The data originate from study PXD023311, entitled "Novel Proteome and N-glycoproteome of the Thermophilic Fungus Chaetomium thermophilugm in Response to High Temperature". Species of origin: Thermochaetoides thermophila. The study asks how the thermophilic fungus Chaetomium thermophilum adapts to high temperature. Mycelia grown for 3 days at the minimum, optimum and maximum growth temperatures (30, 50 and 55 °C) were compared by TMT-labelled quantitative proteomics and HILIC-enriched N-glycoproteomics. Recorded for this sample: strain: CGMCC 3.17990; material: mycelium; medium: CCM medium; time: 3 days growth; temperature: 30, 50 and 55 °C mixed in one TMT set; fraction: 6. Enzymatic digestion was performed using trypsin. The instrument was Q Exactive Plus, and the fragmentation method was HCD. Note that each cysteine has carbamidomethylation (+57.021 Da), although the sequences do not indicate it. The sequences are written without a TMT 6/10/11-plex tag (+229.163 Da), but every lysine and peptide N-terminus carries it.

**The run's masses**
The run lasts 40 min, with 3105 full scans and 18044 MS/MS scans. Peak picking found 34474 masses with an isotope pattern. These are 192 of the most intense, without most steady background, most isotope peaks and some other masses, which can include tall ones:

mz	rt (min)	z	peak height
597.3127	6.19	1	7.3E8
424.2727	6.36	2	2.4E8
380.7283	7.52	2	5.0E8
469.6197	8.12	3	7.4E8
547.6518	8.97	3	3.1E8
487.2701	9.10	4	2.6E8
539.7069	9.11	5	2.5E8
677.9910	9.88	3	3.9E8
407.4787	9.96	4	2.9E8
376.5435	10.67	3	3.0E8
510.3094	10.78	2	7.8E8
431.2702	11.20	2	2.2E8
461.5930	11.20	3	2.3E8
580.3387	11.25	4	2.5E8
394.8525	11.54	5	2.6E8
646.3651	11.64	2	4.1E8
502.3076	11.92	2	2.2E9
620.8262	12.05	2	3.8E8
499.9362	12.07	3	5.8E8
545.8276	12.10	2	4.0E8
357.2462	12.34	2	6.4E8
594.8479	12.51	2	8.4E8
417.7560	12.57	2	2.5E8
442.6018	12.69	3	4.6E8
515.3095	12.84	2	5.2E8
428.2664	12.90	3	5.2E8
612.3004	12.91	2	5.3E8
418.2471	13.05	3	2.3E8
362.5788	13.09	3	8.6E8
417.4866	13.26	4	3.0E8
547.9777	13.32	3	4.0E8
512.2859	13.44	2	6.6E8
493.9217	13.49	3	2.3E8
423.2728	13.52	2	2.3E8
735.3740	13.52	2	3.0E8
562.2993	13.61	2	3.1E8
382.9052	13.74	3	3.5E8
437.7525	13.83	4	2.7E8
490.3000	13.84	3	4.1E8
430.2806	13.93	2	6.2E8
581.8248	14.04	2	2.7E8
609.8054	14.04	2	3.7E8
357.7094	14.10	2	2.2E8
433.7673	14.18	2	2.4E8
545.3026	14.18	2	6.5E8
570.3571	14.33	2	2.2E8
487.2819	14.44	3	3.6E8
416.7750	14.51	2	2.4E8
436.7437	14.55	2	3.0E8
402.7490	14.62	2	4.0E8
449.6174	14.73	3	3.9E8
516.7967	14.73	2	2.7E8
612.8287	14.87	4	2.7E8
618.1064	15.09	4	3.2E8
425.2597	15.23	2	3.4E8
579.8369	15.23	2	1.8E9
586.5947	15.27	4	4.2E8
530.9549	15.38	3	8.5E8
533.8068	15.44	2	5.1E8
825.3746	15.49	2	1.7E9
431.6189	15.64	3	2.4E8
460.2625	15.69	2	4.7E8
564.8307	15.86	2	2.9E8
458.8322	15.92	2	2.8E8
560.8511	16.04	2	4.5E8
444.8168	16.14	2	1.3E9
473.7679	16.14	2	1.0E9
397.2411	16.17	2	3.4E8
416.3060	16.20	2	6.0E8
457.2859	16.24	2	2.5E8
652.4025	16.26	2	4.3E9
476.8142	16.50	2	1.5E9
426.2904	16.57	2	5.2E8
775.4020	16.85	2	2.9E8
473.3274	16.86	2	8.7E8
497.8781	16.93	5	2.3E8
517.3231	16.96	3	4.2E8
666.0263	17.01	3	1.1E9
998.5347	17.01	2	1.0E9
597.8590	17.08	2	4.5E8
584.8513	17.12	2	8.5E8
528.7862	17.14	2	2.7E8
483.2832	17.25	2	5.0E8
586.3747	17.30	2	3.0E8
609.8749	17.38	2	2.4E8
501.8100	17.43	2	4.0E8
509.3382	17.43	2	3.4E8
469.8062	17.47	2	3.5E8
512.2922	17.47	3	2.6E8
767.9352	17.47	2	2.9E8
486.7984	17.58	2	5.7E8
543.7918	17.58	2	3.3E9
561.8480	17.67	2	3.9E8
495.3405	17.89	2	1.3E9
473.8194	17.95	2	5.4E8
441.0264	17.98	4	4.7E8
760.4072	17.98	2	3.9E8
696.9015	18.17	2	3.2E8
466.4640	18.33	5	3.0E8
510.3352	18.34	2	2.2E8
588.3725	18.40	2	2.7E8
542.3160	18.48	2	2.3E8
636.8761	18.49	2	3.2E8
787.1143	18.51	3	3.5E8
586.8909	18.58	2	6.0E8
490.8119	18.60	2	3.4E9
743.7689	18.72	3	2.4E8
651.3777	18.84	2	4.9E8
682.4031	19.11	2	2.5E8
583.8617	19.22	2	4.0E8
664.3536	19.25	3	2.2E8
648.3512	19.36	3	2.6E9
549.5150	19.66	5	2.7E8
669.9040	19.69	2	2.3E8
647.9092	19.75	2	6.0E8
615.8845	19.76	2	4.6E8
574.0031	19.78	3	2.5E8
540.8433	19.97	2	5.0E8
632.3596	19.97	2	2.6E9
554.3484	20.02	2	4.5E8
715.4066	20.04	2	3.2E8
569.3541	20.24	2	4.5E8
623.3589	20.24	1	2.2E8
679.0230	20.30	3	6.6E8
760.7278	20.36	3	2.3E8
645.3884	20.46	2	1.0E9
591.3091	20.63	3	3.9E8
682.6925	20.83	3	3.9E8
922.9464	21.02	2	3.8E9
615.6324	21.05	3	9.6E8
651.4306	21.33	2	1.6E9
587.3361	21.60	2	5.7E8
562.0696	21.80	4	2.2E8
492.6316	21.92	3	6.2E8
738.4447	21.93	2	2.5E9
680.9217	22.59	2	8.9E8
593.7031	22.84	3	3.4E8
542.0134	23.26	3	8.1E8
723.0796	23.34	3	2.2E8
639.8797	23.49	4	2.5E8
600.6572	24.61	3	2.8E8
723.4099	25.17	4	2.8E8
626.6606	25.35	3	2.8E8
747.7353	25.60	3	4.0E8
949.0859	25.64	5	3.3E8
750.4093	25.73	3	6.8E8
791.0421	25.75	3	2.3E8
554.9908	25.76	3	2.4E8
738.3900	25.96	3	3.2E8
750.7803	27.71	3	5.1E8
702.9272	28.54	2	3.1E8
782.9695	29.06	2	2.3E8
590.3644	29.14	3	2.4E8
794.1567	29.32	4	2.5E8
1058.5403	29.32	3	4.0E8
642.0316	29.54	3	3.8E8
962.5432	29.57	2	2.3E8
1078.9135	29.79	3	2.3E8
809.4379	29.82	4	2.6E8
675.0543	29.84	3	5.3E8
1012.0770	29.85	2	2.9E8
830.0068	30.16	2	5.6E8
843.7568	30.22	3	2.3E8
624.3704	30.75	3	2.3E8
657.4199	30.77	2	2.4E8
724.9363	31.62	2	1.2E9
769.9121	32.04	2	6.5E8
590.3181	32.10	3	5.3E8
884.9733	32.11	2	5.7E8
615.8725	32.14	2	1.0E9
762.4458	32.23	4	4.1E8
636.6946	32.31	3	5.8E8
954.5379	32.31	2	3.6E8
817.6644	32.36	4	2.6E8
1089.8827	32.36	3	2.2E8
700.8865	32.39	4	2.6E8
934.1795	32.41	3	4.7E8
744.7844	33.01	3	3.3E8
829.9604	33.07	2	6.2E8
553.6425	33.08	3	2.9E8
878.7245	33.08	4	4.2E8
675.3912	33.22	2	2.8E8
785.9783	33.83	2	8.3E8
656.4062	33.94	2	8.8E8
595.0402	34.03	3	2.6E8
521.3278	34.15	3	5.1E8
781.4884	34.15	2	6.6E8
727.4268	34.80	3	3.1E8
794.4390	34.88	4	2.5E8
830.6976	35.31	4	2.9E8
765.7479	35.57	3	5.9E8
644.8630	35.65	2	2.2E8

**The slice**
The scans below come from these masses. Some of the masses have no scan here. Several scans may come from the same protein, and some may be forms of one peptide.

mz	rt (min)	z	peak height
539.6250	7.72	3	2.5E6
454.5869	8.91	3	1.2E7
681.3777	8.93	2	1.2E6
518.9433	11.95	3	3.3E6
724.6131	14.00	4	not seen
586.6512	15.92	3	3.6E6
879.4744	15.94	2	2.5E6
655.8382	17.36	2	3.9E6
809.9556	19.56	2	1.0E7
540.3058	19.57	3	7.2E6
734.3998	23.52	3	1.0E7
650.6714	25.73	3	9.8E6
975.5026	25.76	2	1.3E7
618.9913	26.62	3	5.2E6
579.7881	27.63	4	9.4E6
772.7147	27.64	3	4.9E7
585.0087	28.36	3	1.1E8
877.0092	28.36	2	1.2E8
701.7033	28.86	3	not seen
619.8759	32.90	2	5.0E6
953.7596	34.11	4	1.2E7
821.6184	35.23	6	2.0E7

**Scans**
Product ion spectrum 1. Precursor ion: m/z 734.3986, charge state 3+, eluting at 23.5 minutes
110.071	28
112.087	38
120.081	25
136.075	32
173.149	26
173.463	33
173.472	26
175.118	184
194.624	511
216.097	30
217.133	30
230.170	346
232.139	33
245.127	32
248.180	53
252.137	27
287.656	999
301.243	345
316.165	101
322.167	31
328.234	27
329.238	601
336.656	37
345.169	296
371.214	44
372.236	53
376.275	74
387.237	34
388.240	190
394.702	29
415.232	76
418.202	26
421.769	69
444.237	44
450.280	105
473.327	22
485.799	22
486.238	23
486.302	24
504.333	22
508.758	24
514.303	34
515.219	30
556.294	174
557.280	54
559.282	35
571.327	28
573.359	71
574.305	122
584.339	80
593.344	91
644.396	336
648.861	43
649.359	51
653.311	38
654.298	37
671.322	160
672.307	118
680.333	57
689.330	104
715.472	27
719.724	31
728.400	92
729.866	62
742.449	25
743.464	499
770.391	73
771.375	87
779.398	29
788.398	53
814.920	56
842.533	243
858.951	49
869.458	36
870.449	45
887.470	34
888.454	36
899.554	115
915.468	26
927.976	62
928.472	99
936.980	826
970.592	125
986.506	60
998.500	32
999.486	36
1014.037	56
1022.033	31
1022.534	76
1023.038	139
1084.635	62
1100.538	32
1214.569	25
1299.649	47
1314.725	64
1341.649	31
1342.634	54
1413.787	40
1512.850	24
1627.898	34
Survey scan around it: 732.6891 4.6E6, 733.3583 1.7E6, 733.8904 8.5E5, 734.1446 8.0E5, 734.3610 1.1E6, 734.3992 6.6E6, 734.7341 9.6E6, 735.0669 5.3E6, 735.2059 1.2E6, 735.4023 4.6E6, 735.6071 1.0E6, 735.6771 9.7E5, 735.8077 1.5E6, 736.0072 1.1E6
Peptide call: VPFAVVGANTEVVN(+0.98)ADGRR
Confidence: very strong
From: Septin-like protein (CTHT_0032480, G0S572, Chaetomium thermophilum)
What each peak is: 175.118: y1; 388.240: y3; 194.624: y3++; 252.137: y4++; 574.305: y5; 287.656: y5++; 689.330: y6; 345.169: y6++; 788.398: y7; 394.702: y7++; 887.470: y8; 444.237: y8++; 508.758: y9++; 559.282: y10++; 680.333: y13++; 729.866: y14++; 779.398: y15++; 814.920: y16++; 888.454: y17++; 936.980: y18++; 329.238: b1; 573.359: b3; 644.396: b4; 743.464: b5; 842.533: b6; 899.554: b7; 970.592: b8; 1084.635: b9; 1314.725: b11; 1413.787: b12; 1512.850: b13; 1627.898: b14; 1014.037: b18++; 371.214: y3-NH3; 486.238: y4-NH3; 556.294: y5-H2O; 557.280: y5-NH3; 671.322: y6-H2O; 672.307: y6-NH3; 336.656: y6-NH3++; 770.391: y7-H2O; 771.375: y7-NH3; 869.458: y8-H2O; 870.449: y8-NH3; 998.500: y9-H2O; 999.486: y9-NH3; 1100.538: y10-NH3; 1214.569: y11-NH3; 1341.649: y13-H2O; 1342.634: y13-NH3; 927.976: y18-H2O++; 928.472: y18-NH3++; 301.243: a1; 715.472: a5; 728.400: precursor-H2O+++; 216.097: int. NT; 217.133: int. PF-CO; 245.127: int. PF; 316.165: int. PFA; 415.232: int. PFAV; 514.303: int. PFAVV; 112.087: imm(R-NH3); 120.081: imm(F); 230.170: intact tag

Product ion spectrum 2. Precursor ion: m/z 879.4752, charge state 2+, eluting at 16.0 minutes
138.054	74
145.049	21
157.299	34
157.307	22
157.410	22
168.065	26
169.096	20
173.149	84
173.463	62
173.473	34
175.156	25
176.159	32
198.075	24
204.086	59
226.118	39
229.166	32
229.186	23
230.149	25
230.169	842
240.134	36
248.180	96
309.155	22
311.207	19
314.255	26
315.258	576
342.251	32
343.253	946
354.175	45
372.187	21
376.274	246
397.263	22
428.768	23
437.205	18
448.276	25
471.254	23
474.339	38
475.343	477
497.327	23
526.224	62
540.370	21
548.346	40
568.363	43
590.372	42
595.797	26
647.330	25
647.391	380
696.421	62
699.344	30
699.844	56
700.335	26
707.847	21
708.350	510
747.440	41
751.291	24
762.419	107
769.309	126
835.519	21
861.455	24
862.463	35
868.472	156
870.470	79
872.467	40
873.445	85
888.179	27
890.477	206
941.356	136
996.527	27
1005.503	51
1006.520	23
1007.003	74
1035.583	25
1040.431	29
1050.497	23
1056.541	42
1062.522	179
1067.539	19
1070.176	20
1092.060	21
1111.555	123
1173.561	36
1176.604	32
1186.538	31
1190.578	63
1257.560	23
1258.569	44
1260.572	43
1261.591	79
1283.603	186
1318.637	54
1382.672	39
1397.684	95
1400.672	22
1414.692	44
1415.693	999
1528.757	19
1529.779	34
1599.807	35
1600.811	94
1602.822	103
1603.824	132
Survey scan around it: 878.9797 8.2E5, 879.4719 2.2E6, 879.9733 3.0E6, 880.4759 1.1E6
Peptide call: IPGAQGDQDGDVK
Confidence: very strong
From: Ribosome biogenesis protein ENP2 (ENP2, G0S902, Chaetomium thermophilum)
What each peak is: 376.274: y1; 475.343: y2; 590.372: y3; 647.391: y4; 762.419: y5; 890.477: y6; 1005.503: y7; 1062.522: y8; 1190.578: y9; 595.797: y9++; 1318.637: y11; 1415.693: y12; 708.350: y12++; 343.253: b1; 497.327: b3; 568.363: b4; 696.421: b5; 868.472: b7; 996.527: b8; 1111.555: b9; 1283.603: b11; 1382.672: b12; 872.467: y6-H2O; 873.445: y6-NH3; 1173.561: y9-NH3; 1397.684: y12-H2O; 699.344: y12-H2O++; 315.258: a1; 540.370: a4; 870.470: precursor-H2O++; 226.118: int. PGA; 354.175: int. PGAQ; 526.224: int. PGAQGD; 230.169: intact tag

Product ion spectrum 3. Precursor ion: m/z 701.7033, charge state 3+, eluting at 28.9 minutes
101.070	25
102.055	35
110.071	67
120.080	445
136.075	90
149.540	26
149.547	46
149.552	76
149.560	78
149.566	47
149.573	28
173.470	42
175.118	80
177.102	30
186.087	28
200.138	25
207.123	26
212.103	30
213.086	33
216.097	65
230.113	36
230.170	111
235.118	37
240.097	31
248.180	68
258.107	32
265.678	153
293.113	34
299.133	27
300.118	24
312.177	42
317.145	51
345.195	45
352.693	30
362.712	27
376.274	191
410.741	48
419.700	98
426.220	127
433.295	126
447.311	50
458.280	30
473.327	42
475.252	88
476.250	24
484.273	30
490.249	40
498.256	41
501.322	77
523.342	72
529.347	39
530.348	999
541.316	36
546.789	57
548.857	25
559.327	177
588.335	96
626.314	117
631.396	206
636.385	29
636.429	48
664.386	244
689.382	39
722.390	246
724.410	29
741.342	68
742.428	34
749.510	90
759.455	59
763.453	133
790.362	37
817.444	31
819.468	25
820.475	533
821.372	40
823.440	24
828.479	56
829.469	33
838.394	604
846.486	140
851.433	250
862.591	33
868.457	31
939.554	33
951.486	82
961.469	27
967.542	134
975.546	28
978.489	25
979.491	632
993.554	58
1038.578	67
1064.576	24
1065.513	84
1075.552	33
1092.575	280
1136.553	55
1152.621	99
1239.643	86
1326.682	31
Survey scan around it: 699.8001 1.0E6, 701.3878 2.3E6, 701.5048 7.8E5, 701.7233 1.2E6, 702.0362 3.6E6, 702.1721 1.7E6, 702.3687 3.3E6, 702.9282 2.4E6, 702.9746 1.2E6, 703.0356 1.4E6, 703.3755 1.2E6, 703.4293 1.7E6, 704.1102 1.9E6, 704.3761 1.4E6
Peptide call: LTGYVGFANLPN(+0.98)QWHR
Confidence: strong
From: Septin-like protein (CTHT_0032480, G0S572, Chaetomium thermophilum)
What each peak is: 175.118: y1; 312.177: y2; 498.256: y3; 626.314: y4; 741.342: y5; 838.394: y6; 419.700: y6++; 951.486: y7; 1065.513: y8; 1136.553: y9; 501.322: b3; 664.386: b4; 763.453: b5; 820.475: b6; 967.542: b7; 1038.578: b8; 1152.621: b9; 821.372: y6-NH3; 473.327: a3; 939.554: a7; 101.070: imm(Q); 110.071: imm(H); 120.080: imm(F); 136.075: imm(Y); 230.170: intact tag

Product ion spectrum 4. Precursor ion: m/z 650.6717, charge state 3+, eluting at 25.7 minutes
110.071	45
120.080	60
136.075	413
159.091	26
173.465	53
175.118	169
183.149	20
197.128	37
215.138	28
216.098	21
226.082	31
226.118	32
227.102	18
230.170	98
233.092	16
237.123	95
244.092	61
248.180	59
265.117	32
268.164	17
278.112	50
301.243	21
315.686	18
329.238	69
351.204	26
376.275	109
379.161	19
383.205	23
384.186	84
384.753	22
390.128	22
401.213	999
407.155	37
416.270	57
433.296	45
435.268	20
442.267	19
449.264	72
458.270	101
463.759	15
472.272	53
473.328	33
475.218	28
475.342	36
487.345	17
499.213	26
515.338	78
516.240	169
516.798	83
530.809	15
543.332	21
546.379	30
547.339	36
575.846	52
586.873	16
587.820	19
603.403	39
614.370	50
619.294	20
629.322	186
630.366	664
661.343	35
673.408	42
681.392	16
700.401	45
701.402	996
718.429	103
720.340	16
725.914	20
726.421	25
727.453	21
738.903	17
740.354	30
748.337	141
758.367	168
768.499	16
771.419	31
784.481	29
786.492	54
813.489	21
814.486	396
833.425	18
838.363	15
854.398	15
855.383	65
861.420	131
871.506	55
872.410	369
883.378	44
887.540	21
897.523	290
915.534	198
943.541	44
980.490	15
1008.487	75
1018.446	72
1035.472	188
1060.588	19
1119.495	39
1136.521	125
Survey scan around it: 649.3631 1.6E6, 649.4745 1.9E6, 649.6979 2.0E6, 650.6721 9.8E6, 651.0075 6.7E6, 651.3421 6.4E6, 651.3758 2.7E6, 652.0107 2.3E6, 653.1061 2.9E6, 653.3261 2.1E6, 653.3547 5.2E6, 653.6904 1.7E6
Peptide call: VSVDALTYNEIDPER
Confidence: very strong
From: Translation initiation factor eIF2B subunit delta (CTHT_0028980, G0S811, Chaetomium thermophilum)
What each peak is: 175.118: y1; 401.213: y3; 516.240: y4; 629.322: y5; 758.367: y6; 872.410: y7; 1035.472: y8; 1136.521: y9; 329.238: b1; 416.270: b2; 515.338: b3; 630.366: b4; 701.402: b5; 814.486: b6; 915.534: b7; 383.205: y3-H2O; 384.186: y3-NH3; 499.213: y4-NH3; 740.354: y6-H2O; 854.398: y7-H2O; 855.383: y7-NH3; 1018.446: y8-NH3; 1119.495: y9-NH3; 897.523: b7-H2O; 1060.588: b8-H2O; 301.243: a1; 487.345: a3; 673.408: a5; 786.492: a6; 887.540: a7; 197.128: int. LT-H2O; 215.138: int. LT; 216.098: int. NE-CO; 226.082: int. NE-H2O; 227.102: int. PE; 237.123: int. TY-CO; 244.092: int. NE; 265.117: int. TY; 278.112: int. YN; 379.161: int. TYN; 407.155: int. YNE; 136.075: imm(Y); 230.170: intact tag

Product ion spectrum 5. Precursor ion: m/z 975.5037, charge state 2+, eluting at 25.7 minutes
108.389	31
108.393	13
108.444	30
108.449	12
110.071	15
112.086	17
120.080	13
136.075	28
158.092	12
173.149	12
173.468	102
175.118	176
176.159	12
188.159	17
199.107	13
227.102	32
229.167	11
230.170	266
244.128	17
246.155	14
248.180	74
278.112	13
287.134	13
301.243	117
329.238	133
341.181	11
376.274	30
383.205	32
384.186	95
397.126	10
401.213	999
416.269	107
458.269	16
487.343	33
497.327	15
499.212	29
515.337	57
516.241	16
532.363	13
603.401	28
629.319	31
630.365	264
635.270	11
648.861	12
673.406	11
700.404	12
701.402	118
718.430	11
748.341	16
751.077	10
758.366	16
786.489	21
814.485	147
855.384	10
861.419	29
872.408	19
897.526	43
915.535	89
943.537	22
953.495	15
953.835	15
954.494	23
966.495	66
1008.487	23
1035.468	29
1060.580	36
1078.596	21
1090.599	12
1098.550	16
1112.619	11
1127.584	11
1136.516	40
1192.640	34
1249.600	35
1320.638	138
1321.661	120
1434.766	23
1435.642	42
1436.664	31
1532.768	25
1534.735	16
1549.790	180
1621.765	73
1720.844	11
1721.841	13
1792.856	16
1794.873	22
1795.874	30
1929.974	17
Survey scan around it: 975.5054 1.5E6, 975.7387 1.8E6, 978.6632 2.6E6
Same neutral mass as scan 4, at another charge and at about the same time. The peaks in common include scan 4's y1, y3, y4, y5, y6, y7, y8 and y9.
Peptide call: VSVDALTYNEIDPER
Confidence: very strong
From: Translation initiation factor eIF2B subunit delta (CTHT_0028980, G0S811, Chaetomium thermophilum)
What each peak is: 175.118: y1; 401.213: y3; 516.241: y4; 629.319: y5; 758.366: y6; 872.408: y7; 1035.468: y8; 1136.516: y9; 1249.600: y10; 1320.638: y11; 1534.735: y13; 1621.765: y14; 329.238: b1; 416.269: b2; 515.337: b3; 630.365: b4; 701.402: b5; 814.485: b6; 915.535: b7; 1078.596: b8; 1192.640: b9; 1434.766: b11; 1549.790: b12; 158.092: y1-NH3; 287.134: y2-NH3; 383.205: y3-H2O; 384.186: y3-NH3; 499.212: y4-NH3; 855.384: y7-NH3; 497.327: b3-H2O; 897.526: b7-H2O; 1060.580: b8-H2O; 1532.768: b12-NH3; 301.243: a1; 487.343: a3; 673.406: a5; 786.489: a6; 966.495: precursor-H2O++; 199.107: int. PE-CO; 227.102: int. PE; 278.112: int. YN; 112.086: imm(R-NH3); 136.075: imm(Y); 230.170: intact tag

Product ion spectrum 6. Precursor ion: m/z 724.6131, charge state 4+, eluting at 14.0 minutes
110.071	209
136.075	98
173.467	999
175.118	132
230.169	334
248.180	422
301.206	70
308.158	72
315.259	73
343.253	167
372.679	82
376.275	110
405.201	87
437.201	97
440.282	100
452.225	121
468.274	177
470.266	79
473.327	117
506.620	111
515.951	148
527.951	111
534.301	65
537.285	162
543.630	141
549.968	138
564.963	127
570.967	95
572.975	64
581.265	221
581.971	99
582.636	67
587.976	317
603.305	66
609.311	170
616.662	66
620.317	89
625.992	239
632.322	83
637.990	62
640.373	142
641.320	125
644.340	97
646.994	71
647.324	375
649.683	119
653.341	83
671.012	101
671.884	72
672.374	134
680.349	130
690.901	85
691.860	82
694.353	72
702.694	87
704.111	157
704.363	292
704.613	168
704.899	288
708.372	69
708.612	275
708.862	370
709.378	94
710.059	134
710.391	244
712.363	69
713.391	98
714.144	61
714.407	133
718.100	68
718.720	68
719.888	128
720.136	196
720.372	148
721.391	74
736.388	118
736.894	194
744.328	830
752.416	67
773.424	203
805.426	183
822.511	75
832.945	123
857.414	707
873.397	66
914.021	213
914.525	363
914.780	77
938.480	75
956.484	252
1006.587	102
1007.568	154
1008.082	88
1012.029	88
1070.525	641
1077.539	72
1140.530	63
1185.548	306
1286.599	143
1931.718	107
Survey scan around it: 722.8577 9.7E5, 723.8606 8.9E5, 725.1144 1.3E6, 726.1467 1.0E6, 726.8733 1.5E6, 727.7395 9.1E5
Peptide call: THM(+15.99)EELKEHTN(+0.98)NVLYENYR
Confidence: strong
Next best: THM(+15.99)EELKEHTNN(+0.98)VLYENYR [very weak]
The fragments leave the site open.
From: Septin-like protein (CTHT_0032480, G0S572, Chaetomium thermophilum)
What each peak is for the leading candidate: 175.118: y1; 452.225: y3; 581.265: y4; 744.328: y5; 857.414: y6; 956.484: y7; 1070.525: y8; 1185.548: y9; 1286.599: y10; 1012.029: y14++; 468.274: b2; 308.158: b3++; 372.679: b4++; 873.397: b5; 437.201: b5++; 672.374: b7++; 736.894: b8++; 805.426: b9++; 537.285: b9+++; 570.967: b10+++; 609.311: b11+++; 647.324: b12+++; 680.349: b13+++; 938.480: y7-H2O; 440.282: a2; 708.612: precursor-CH4SO++++; 110.071: imm(H); 136.075: imm(Y); 230.169: intact tag; 708.862: precursor-CH4SO++++ iso1

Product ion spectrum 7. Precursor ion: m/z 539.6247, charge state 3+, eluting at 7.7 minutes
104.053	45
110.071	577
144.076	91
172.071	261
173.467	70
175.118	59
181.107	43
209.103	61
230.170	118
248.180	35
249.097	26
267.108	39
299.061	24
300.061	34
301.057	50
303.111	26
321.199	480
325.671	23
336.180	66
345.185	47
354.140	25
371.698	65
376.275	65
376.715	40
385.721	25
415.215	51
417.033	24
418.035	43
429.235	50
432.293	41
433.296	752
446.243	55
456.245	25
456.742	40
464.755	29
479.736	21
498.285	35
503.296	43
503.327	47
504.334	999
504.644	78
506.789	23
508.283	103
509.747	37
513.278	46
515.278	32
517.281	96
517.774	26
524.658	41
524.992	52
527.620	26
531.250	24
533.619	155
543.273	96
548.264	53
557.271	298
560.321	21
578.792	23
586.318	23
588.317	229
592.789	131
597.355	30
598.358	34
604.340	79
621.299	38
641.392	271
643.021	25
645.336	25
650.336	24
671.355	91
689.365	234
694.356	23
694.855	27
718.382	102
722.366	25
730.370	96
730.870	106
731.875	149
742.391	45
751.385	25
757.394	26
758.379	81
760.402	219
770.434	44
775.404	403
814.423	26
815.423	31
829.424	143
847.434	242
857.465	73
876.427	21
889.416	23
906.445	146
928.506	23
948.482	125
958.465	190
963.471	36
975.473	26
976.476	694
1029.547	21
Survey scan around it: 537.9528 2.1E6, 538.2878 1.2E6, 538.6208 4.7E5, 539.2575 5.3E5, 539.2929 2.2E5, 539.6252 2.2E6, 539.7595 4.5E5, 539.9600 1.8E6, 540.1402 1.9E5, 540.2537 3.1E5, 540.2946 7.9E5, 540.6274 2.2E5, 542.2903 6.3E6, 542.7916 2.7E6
Peptide call: SEAATASEHAGK
Confidence: very strong
From: Amidohydrolase-related domain-containing protein (CTHT_0019320, G0S318, Chaetomium thermophilum)
What each peak is: 376.275: y1; 433.296: y2; 504.334: y3; 641.392: y4; 321.199: y4++; 770.434: y5; 385.721: y5++; 857.465: y6; 429.235: y6++; 928.506: y7; 464.755: y7++; 1029.547: y8; 515.278: y8++; 586.318: y10++; 446.243: b2; 517.281: b3; 588.317: b4; 689.365: b5; 760.402: b6; 847.434: b7; 976.476: b8; 557.271: b9++; 592.789: b10++; 621.299: b11++; 376.715: y5-H2O++; 456.245: y7-NH3++; 671.355: b5-H2O; 742.391: b6-H2O; 829.424: b7-H2O; 958.465: b8-H2O; 548.264: b9-H2O++; 560.321: a4; 948.482: a8; 533.619: precursor-H2O+++; 181.107: int. HA-CO; 209.103: int. HA; 249.097: int. EH-H2O; 267.108: int. EH; 354.140: int. SEH; 110.071: imm(H); 230.170: intact tag

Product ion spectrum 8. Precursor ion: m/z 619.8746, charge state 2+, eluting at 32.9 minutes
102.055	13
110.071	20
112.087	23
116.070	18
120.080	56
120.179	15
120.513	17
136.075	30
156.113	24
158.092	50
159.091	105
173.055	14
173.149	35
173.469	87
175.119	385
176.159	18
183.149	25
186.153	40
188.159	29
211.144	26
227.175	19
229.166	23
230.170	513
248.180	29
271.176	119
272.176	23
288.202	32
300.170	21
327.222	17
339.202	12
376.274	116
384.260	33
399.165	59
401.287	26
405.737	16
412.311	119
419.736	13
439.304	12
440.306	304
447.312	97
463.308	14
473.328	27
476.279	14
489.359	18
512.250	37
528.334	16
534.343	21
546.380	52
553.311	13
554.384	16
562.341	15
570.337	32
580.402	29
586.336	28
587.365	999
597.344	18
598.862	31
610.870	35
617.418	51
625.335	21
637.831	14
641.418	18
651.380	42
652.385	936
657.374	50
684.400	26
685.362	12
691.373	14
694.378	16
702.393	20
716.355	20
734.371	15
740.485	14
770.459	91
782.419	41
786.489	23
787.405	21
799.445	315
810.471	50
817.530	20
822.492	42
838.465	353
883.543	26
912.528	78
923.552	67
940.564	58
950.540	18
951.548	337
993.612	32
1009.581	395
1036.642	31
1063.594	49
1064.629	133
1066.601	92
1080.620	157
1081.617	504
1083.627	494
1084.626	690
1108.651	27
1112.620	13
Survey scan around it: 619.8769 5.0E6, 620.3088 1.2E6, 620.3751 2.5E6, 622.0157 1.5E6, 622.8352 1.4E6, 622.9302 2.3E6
Peptide call: PLPDWLLR
Confidence: very strong
From: Ribosome biogenesis protein ENP2 (ENP2, G0S902, Chaetomium thermophilum)
What each peak is: 175.119: y1; 288.202: y2; 401.287: y3; 587.365: y4; 702.393: y5; 799.445: y6; 912.528: y7; 327.222: b1; 440.306: b2; 652.385: b4; 838.465: b5; 951.548: b6; 1064.629: b7; 158.092: y1-NH3; 271.176: y2-NH3; 384.260: y3-NH3; 570.337: y4-NH3; 685.362: y5-NH3; 782.419: y6-NH3; 412.311: a2; 810.471: a5; 923.552: a6; 1036.642: a7; 610.870: precursor-H2O++; 183.149: int. LP-CO; 211.144: int. LP; 227.175: int. LL; 272.176: int. WL-CO; 300.170: int. WL; 399.165: int. PDW; 512.250: int. LPDW; 625.335: int. PDWLL; 112.087: imm(R-NH3); 159.091: imm(W); 230.170: intact tag

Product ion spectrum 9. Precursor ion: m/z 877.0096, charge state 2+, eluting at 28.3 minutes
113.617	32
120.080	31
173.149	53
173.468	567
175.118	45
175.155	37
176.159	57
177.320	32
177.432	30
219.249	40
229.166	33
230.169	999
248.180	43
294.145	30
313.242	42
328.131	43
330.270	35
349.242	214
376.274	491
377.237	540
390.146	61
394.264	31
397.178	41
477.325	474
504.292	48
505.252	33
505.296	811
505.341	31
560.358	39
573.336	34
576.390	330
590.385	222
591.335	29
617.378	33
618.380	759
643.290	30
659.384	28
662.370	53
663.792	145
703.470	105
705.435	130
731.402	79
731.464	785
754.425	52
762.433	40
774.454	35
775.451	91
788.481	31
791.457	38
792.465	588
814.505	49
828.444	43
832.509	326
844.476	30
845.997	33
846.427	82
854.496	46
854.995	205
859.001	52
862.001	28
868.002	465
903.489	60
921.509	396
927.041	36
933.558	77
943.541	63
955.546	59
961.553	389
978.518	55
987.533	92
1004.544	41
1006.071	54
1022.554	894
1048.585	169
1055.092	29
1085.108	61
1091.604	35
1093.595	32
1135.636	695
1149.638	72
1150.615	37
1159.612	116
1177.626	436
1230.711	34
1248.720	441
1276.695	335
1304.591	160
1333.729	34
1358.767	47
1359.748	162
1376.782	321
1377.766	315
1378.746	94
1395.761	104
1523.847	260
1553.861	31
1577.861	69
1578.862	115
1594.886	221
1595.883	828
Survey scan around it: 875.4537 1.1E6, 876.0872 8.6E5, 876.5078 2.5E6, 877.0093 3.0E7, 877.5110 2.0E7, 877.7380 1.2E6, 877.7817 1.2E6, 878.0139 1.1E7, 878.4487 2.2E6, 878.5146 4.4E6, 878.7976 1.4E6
Peptide call: FQLLTESEVTK
Confidence: very strong
From: Fumarate reductase (CTHT_0047930, G0SAV6, Chaetomium thermophilum)
What each peak is: 376.274: y1; 477.325: y2; 576.390: y3; 705.435: y4; 792.465: y5; 921.509: y6; 1022.554: y7; 1135.636: y8; 1248.720: y9; 1376.782: y10; 377.237: b1; 505.296: b2; 618.380: b3; 731.464: b4; 832.509: b5; 961.553: b6; 1048.585: b7; 1177.626: b8; 1276.695: b9; 774.454: y5-H2O; 903.489: y6-H2O; 1004.544: y7-H2O; 1230.711: y9-H2O; 1358.767: y10-H2O; 814.505: b5-H2O; 943.541: b6-H2O; 1159.612: b8-H2O; 349.242: a1; 590.385: a3; 703.470: a4; 933.558: a6; 1149.638: a8; 868.002: precursor-H2O++; 120.080: imm(F); 230.169: intact tag

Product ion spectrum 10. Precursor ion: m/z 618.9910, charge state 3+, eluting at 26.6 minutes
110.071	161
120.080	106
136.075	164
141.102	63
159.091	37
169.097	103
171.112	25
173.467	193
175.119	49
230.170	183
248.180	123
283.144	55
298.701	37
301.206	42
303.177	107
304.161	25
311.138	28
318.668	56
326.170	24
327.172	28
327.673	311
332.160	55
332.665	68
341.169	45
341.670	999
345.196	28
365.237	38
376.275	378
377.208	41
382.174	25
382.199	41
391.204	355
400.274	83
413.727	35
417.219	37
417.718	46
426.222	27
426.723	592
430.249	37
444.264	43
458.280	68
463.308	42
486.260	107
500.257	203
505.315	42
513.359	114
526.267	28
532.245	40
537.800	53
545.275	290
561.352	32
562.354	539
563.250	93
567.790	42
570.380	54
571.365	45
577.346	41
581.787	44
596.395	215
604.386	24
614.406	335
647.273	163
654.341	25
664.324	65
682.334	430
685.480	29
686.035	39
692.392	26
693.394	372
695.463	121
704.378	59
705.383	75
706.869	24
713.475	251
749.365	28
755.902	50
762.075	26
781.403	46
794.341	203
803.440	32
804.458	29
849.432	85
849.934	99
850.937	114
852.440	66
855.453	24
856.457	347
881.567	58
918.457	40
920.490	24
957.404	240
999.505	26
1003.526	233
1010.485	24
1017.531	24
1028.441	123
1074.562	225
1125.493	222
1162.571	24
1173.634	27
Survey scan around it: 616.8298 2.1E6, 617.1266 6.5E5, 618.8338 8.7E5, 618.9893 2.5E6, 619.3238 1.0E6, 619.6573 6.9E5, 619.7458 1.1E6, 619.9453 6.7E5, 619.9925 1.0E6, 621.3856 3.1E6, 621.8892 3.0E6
Peptide call: AEN(+0.98)HVAFYMWK
Confidence: very strong
From: Fumarate reductase (CTHT_0047930, G0SAV6, Chaetomium thermophilum)
What each peak is: 376.275: y1; 562.354: y2; 693.394: y3; 856.457: y4; 1003.526: y5; 1074.562: y6; 1173.634: y7; 301.206: b1; 430.249: b2; 545.275: b3; 682.334: b4; 341.670: b4++; 781.403: b5; 391.204: b5++; 852.440: b6; 426.723: b6++; 999.505: b7; 500.257: b7++; 1162.571: b8; 581.787: b8++; 664.324: b4-H2O; 332.665: b4-H2O++; 382.199: b5-H2O++; 417.718: b6-H2O++; 654.341: a4; 171.112: int. VA; 283.144: int. FY-CO; 311.138: int. FY; 382.174: int. AFY; 110.071: imm(H); 120.080: imm(F); 136.075: imm(Y); 159.091: imm(W); 230.170: intact tag

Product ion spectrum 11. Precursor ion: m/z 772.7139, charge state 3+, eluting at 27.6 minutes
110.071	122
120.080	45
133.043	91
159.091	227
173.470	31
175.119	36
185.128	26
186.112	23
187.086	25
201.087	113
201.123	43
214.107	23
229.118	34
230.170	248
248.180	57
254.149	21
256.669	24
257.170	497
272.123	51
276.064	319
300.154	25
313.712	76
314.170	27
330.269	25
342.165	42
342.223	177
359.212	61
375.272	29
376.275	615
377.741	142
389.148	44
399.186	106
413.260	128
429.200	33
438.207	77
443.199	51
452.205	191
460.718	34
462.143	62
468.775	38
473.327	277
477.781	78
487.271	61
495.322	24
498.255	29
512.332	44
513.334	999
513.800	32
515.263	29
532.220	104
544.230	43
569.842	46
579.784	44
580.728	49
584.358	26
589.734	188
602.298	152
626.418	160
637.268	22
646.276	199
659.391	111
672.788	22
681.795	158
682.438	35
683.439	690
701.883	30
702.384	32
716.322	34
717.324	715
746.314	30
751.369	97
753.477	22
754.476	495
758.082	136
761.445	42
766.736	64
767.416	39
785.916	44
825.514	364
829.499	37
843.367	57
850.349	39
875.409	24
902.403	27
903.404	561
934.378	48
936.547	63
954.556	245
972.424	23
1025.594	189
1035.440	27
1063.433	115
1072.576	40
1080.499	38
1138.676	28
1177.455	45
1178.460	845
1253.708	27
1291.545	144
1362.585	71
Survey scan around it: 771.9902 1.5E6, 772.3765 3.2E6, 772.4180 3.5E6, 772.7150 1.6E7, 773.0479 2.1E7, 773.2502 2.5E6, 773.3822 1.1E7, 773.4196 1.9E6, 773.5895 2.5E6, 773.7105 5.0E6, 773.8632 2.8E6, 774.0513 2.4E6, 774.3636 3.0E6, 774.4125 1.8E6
Peptide call: EQDDWCDLAEAAGIHK
Confidence: very strong
From: Amidohydrolase-related domain-containing protein (CTHT_0019320, G0S318, Chaetomium thermophilum)
What each peak is: 376.275: y1; 513.334: y2; 257.170: y2++; 626.418: y3; 313.712: y3++; 683.439: y4; 342.223: y4++; 754.476: y5; 377.741: y5++; 825.514: y6; 413.260: y6++; 954.556: y7; 477.781: y7++; 1025.594: y8; 1138.676: y9; 569.842: y9++; 1253.708: y10; 359.212: b1; 487.271: b2; 602.298: b3; 717.324: b4; 903.404: b5; 1063.433: b6; 1178.460: b7; 1291.545: b8; 1362.585: b9; 495.322: y2-H2O; 936.547: y7-H2O; 468.775: y7-H2O++; 875.409: a5; 1035.440: a6; 185.128: int. LA; 201.087: int. AE; 201.123: int. DL-CO; 229.118: int. DL; 272.123: int. AEA; 276.064: int. CD; 300.154: int. DLA; 314.170: int. LAE; 389.148: int. CDL; 429.200: int. DLAE; 462.143: int. DWC; 110.071: imm(H); 133.043: imm(C(cam)); 159.091: imm(W); 230.170: intact tag

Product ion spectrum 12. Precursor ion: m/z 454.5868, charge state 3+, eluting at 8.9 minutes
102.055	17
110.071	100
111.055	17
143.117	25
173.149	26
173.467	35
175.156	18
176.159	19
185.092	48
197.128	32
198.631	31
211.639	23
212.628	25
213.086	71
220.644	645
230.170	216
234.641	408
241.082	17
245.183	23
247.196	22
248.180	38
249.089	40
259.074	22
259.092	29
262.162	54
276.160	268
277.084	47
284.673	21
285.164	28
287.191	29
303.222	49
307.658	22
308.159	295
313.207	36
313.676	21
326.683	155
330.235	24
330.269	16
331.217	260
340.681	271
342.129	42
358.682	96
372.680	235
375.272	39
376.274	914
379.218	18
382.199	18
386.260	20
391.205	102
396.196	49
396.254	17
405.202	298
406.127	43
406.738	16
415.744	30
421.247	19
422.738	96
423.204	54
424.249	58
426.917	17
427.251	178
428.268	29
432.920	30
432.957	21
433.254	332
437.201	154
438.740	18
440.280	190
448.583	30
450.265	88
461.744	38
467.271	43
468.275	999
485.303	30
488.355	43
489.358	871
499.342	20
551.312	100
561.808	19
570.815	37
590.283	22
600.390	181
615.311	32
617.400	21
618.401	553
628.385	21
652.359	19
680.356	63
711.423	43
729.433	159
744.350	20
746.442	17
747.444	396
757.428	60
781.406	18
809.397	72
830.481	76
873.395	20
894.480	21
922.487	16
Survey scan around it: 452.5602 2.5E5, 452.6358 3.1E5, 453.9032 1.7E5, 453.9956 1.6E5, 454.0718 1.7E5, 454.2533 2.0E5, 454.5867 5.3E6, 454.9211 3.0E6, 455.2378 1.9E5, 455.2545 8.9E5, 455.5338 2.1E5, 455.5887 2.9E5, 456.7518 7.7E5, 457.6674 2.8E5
Relative to scan 6, this peptide measures about 1533.68 Da lighter. Recurring here: scan 6's b2, b3++, b4++, b5 and b5++. Shifted by that mass, divided by the ion's charge: scan 6's y14++ to 245.183 (y2++ here).
Peptide call: THM(+15.99)EELK
Confidence: very strong
From: Septin-like protein (CTHT_0032480, G0S572, Chaetomium thermophilum)
What each peak is: 376.274: y1; 489.358: y2; 245.183: y2++; 618.401: y3; 747.444: y4; 894.480: y5; 331.217: b1; 468.275: b2; 234.641: b2++; 615.311: b3; 308.159: b3++; 744.350: b4; 372.680: b4++; 873.395: b5; 437.201: b5++; 600.390: y3-H2O; 729.433: y4-H2O; 830.481: y5-CH4SO; 438.740: y5-H2O++; 450.265: b2-H2O; 551.312: b3-CH4SO; 680.356: b4-CH4SO; 809.397: b5-CH4SO; 922.487: b6-CH4SO; 303.222: a1; 440.280: a2; 433.254: precursor-CH4SO+++; 448.583: precursor-H2O+++; 241.082: int. EE-H2O; 249.089: int. M(+15.99)E-CO; 259.074: int. M(+15.99)E-H2O; 259.092: int. EE; 277.084: int. M(+15.99)E; 406.127: int. M(+15.99)EE; 102.055: imm(E); 110.071: imm(H); 230.170: intact tag

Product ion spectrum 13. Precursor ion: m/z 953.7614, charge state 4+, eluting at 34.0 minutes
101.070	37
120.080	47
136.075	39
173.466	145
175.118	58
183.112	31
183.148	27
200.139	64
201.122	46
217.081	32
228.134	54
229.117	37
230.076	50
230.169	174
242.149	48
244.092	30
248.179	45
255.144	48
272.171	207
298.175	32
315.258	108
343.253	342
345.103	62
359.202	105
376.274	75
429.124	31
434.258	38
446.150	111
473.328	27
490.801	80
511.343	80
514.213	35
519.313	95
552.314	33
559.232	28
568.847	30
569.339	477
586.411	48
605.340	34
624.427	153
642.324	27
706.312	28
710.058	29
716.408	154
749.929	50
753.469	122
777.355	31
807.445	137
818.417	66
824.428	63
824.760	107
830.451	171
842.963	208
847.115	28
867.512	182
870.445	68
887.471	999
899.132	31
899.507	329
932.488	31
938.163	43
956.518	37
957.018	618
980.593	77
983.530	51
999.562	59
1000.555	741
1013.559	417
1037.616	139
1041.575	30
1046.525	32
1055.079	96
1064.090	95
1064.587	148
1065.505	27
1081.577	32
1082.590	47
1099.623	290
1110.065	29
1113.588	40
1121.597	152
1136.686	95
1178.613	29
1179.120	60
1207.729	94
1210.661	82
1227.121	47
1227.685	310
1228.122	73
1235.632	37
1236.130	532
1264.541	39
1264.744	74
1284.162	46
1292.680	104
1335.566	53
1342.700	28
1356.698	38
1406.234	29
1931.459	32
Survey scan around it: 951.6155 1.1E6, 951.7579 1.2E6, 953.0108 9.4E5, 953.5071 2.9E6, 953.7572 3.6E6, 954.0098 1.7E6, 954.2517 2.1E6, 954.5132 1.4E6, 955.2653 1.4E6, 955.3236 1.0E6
Peptide call: IPAIENLGVAGPHDAIDLTDNDIQVLGNFPLSPR with an M+1 precursor
Confidence: very strong
From: U2 small nuclear ribonucleoprotein A' (CTHT_0034680, G0S6F0, Chaetomium thermophilum)
What each peak is: 175.118: y1; 272.171: y2; 359.202: y3; 569.339: y5; 716.408: y6; 830.451: y7; 887.471: y8; 1000.555: y9; 1099.623: y10; 1227.685: y11; 343.253: b1; 511.343: b3; 624.427: b4; 753.469: b5; 867.512: b6; 980.593: b7; 1037.616: b8; 1136.686: b9; 1207.729: b10; 1264.744: b11; 749.929: b13++; 807.445: b14++; 842.963: b15++; 899.507: b16++; 957.018: b17++; 1013.559: b18++; 1064.090: b19++; 1121.597: b20++; 1178.613: b21++; 1236.130: b22++; 1292.680: b23++; 1356.698: b24++; 1406.234: b25++; 255.144: y2-NH3; 228.134: y4-NH3++; 552.314: y5-NH3; 870.445: y8-NH3; 983.530: y9-NH3; 1082.590: y10-NH3; 1210.661: y11-NH3; 605.340: y11-H2O++; 1055.079: b19-H2O++; 1227.121: b22-H2O++; 1284.162: b23-NH3++; 315.258: a1; 183.112: int. LS-H2O; 201.122: int. LS; 217.081: int. TD; 229.117: int. ID; 230.076: int. DN; 242.149: int. IQ; 244.092: int. EN; 298.175: int. PLS; 345.103: int. DND; 446.150: int. TDND; 101.070: imm(Q); 120.080: imm(F); 230.169: intact tag; 1064.587: b19++ iso1; 1179.120: b21++ iso1

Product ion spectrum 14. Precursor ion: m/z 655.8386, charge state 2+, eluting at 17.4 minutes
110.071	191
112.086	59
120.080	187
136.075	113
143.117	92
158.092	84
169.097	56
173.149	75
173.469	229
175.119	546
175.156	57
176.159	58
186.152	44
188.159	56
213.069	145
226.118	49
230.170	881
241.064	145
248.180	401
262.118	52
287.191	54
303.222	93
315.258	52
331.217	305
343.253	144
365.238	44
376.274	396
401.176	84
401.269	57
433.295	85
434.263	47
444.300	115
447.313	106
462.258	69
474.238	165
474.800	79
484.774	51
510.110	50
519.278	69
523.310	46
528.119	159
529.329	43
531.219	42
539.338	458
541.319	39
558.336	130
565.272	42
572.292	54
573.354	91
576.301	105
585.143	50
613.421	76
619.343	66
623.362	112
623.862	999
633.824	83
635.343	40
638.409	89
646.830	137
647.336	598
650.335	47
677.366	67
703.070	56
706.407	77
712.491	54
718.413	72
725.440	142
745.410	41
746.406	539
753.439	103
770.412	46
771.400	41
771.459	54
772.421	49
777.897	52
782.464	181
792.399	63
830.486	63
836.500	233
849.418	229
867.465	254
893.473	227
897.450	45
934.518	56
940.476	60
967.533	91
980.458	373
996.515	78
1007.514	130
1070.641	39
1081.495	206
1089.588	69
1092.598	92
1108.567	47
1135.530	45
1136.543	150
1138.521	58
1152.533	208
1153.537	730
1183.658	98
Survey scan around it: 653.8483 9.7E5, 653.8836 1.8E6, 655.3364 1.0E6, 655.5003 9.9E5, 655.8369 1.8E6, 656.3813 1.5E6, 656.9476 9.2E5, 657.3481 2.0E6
Peptide call: TMGGAVFNER
Confidence: very strong
From: Fumarate reductase (CTHT_0047930, G0SAV6, Chaetomium thermophilum)
What each peak is: 175.119: y1; 565.272: y4; 792.399: y7; 849.418: y8; 980.458: y9; 331.217: b1; 462.258: b2; 519.278: b3; 576.301: b4; 647.336: b5; 746.406: b6; 893.473: b7; 1007.514: b8; 158.092: y1-NH3; 401.176: y3-NH3; 303.222: a1; 434.263: a2; 619.343: a5; 718.413: a6; 646.830: precursor-H2O++; 112.086: imm(R-NH3); 120.080: imm(F); 230.170: intact tag

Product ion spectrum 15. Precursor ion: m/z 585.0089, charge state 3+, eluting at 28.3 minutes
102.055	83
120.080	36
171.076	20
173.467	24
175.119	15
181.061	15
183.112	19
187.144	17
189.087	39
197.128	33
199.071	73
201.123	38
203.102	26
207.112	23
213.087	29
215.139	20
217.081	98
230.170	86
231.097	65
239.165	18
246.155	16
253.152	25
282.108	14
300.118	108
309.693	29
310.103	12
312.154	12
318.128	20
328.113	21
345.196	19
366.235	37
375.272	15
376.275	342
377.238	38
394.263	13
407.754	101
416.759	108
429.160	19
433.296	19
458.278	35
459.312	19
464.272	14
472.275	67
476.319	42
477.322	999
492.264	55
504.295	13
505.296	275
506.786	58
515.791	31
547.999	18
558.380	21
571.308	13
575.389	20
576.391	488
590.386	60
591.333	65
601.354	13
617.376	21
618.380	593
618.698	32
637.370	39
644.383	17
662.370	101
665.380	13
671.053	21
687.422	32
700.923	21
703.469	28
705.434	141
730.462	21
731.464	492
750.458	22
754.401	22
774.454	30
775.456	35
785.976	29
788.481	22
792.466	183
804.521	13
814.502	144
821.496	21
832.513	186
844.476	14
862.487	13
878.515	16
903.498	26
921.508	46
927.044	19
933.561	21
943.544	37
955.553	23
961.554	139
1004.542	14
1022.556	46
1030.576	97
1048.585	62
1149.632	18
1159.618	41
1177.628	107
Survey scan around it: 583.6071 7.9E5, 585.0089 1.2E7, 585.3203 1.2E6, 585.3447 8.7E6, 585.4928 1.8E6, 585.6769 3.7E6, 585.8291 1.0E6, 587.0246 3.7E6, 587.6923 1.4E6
The same neutral mass as scan 9, in a different charge state and at about the same time. Recurring here: that scan's b8, y1, y2, y3, y4, y5, y6 and y7.
Peptide call: FQLLTESEVTK
Confidence: very strong
From: Fumarate reductase (CTHT_0047930, G0SAV6, Chaetomium thermophilum)
What each peak is: 376.275: y1; 477.322: y2; 239.165: y2++; 576.391: y3; 705.434: y4; 792.466: y5; 921.508: y6; 1022.556: y7; 377.238: b1; 505.296: b2; 618.380: b3; 731.464: b4; 832.513: b5; 961.554: b6; 1048.585: b7; 1177.628: b8; 459.312: y2-H2O; 558.380: y3-H2O; 687.422: y4-H2O; 774.454: y5-H2O; 903.498: y6-H2O; 1004.542: y7-H2O; 601.354: b3-NH3; 814.502: b5-H2O; 943.544: b6-H2O; 1030.576: b7-H2O; 1159.618: b8-H2O; 590.386: a3; 703.469: a4; 804.521: a5; 933.561: a6; 1149.632: a8; 183.112: int. VT-H2O; 187.144: int. LT-CO; 189.087: int. ES-CO; 197.128: int. LT-H2O; 199.071: int. ES-H2O; 201.123: int. VT; 203.102: int. TE-CO; 213.087: int. TE-H2O; 215.139: int. LT; 217.081: int. ES; 231.097: int. TE; 300.118: int. TES-H2O; 318.128: int. TES; 102.055: imm(E); 120.080: imm(F); 230.170: intact tag

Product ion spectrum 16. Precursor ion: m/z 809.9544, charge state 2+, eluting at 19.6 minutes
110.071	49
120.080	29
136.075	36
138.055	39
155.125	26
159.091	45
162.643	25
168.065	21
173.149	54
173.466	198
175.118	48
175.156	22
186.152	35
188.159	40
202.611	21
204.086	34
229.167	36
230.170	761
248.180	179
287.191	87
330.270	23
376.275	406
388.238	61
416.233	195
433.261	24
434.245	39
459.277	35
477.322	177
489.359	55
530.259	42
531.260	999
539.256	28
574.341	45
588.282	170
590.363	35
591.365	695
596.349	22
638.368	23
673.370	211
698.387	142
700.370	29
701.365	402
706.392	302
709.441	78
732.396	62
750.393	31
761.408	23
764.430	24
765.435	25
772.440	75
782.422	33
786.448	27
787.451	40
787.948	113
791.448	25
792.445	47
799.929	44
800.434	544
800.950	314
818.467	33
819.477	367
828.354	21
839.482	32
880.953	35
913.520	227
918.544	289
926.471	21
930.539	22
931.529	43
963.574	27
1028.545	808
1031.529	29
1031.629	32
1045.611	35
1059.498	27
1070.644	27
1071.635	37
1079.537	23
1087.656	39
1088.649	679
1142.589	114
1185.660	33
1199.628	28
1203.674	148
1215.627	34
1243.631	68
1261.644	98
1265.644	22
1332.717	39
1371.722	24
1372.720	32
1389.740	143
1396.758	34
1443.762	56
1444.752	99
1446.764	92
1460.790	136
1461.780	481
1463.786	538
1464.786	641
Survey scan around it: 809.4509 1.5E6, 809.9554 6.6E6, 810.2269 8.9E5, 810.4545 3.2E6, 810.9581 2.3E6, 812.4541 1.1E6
Peptide call: GEDGLVLDNTK
Confidence: very strong
From: Amidohydrolase-related domain-containing protein (CTHT_0019320, G0S318, Chaetomium thermophilum)
What each peak is: 376.275: y1; 477.322: y2; 591.365: y3; 706.392: y4; 819.477: y5; 918.544: y6; 1031.629: y7; 1088.649: y8; 1203.674: y9; 1332.717: y10; 287.191: b1; 416.233: b2; 531.260: b3; 588.282: b4; 701.365: b5; 800.434: b6; 913.520: b7; 1028.545: b8; 1142.589: b9; 1243.631: b10; 574.341: y3-NH3; 1070.644: y8-H2O; 1185.660: y9-H2O; 782.422: b6-H2O; 388.238: a2; 673.370: a5; 772.440: a6; 800.950: precursor-H2O++; 230.170: intact tag

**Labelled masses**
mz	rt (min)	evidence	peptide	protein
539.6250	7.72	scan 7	SEAATASEHAGK	Amidohydrolase-related domain-containing protein (G0S318)
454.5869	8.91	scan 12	THM(+15.99)EELK	Septin-like protein (G0S572)
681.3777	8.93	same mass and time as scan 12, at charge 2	THM(+15.99)EELK	Septin-like protein (G0S572)
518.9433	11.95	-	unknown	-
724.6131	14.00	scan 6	THM(+15.99)EELKEHTN(+0.98)NVLYENYR (site uncertain)	Septin-like protein (G0S572)
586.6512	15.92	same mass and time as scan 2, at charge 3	IPGAQGDQDGDVK	ENP2
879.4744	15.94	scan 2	IPGAQGDQDGDVK	ENP2
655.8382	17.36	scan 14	TMGGAVFNER	Fumarate reductase (G0SAV6)
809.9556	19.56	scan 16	GEDGLVLDNTK	Amidohydrolase-related domain-containing protein (G0S318)
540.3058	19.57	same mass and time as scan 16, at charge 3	GEDGLVLDNTK	Amidohydrolase-related domain-containing protein (G0S318)
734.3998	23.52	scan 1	VPFAVVGANTEVVN(+0.98)ADGRR	Septin-like protein (G0S572)
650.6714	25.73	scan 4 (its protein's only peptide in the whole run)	VSVDALTYNEIDPER	Translation initiation factor eIF2B subunit delta (G0S811) (rests on one peptide)
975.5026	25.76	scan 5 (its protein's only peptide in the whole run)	VSVDALTYNEIDPER	Translation initiation factor eIF2B subunit delta (G0S811) (rests on one peptide)
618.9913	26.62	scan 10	AEN(+0.98)HVAFYMWK	Fumarate reductase (G0SAV6)
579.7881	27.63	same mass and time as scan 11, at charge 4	EQDDWCDLAEAAGIHK	Amidohydrolase-related domain-containing protein (G0S318)
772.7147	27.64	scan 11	EQDDWCDLAEAAGIHK	Amidohydrolase-related domain-containing protein (G0S318)
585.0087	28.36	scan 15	FQLLTESEVTK	Fumarate reductase (G0SAV6)
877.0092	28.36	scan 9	FQLLTESEVTK	Fumarate reductase (G0SAV6)
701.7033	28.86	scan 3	LTGYVGFANLPN(+0.98)QWHR	Septin-like protein (G0S572)
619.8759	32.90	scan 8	PLPDWLLR	ENP2
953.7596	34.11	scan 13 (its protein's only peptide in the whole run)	IPAIENLGVAGPHDAIDLTDNDIQVLGNFPLSPR with an M+1 precursor	U2 small nuclear ribonucleoprotein A' (G0S6F0) (rests on one peptide)
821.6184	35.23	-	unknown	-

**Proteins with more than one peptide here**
- Scans 1, 3, 6 and 12: 4 peptides of Septin-like protein (CTHT_0032480, G0S572, Chaetomium thermophilum). These scans cover residues 184-199, 405-423 and 454-472 of its 580 residues.
- Scans 2 and 8: 2 peptides of Ribosome biogenesis protein ENP2 (ENP2, G0S902, Chaetomium thermophilum). These scans cover residues 22-29 and 525-537 of its 668 residues.
- Scans 7, 11 and 16: 3 peptides of Amidohydrolase-related domain-containing protein (CTHT_0019320, G0S318, Chaetomium thermophilum). These scans cover residues 335-350, 453-464 and 682-692 of its 984 residues.
- Scans 9, 10, 14 and 15: 3 peptides of Fumarate reductase (CTHT_0047930, G0SAV6, Chaetomium thermophilum). These scans cover residues 204-214, 392-402 and 470-479 of its 541 residues.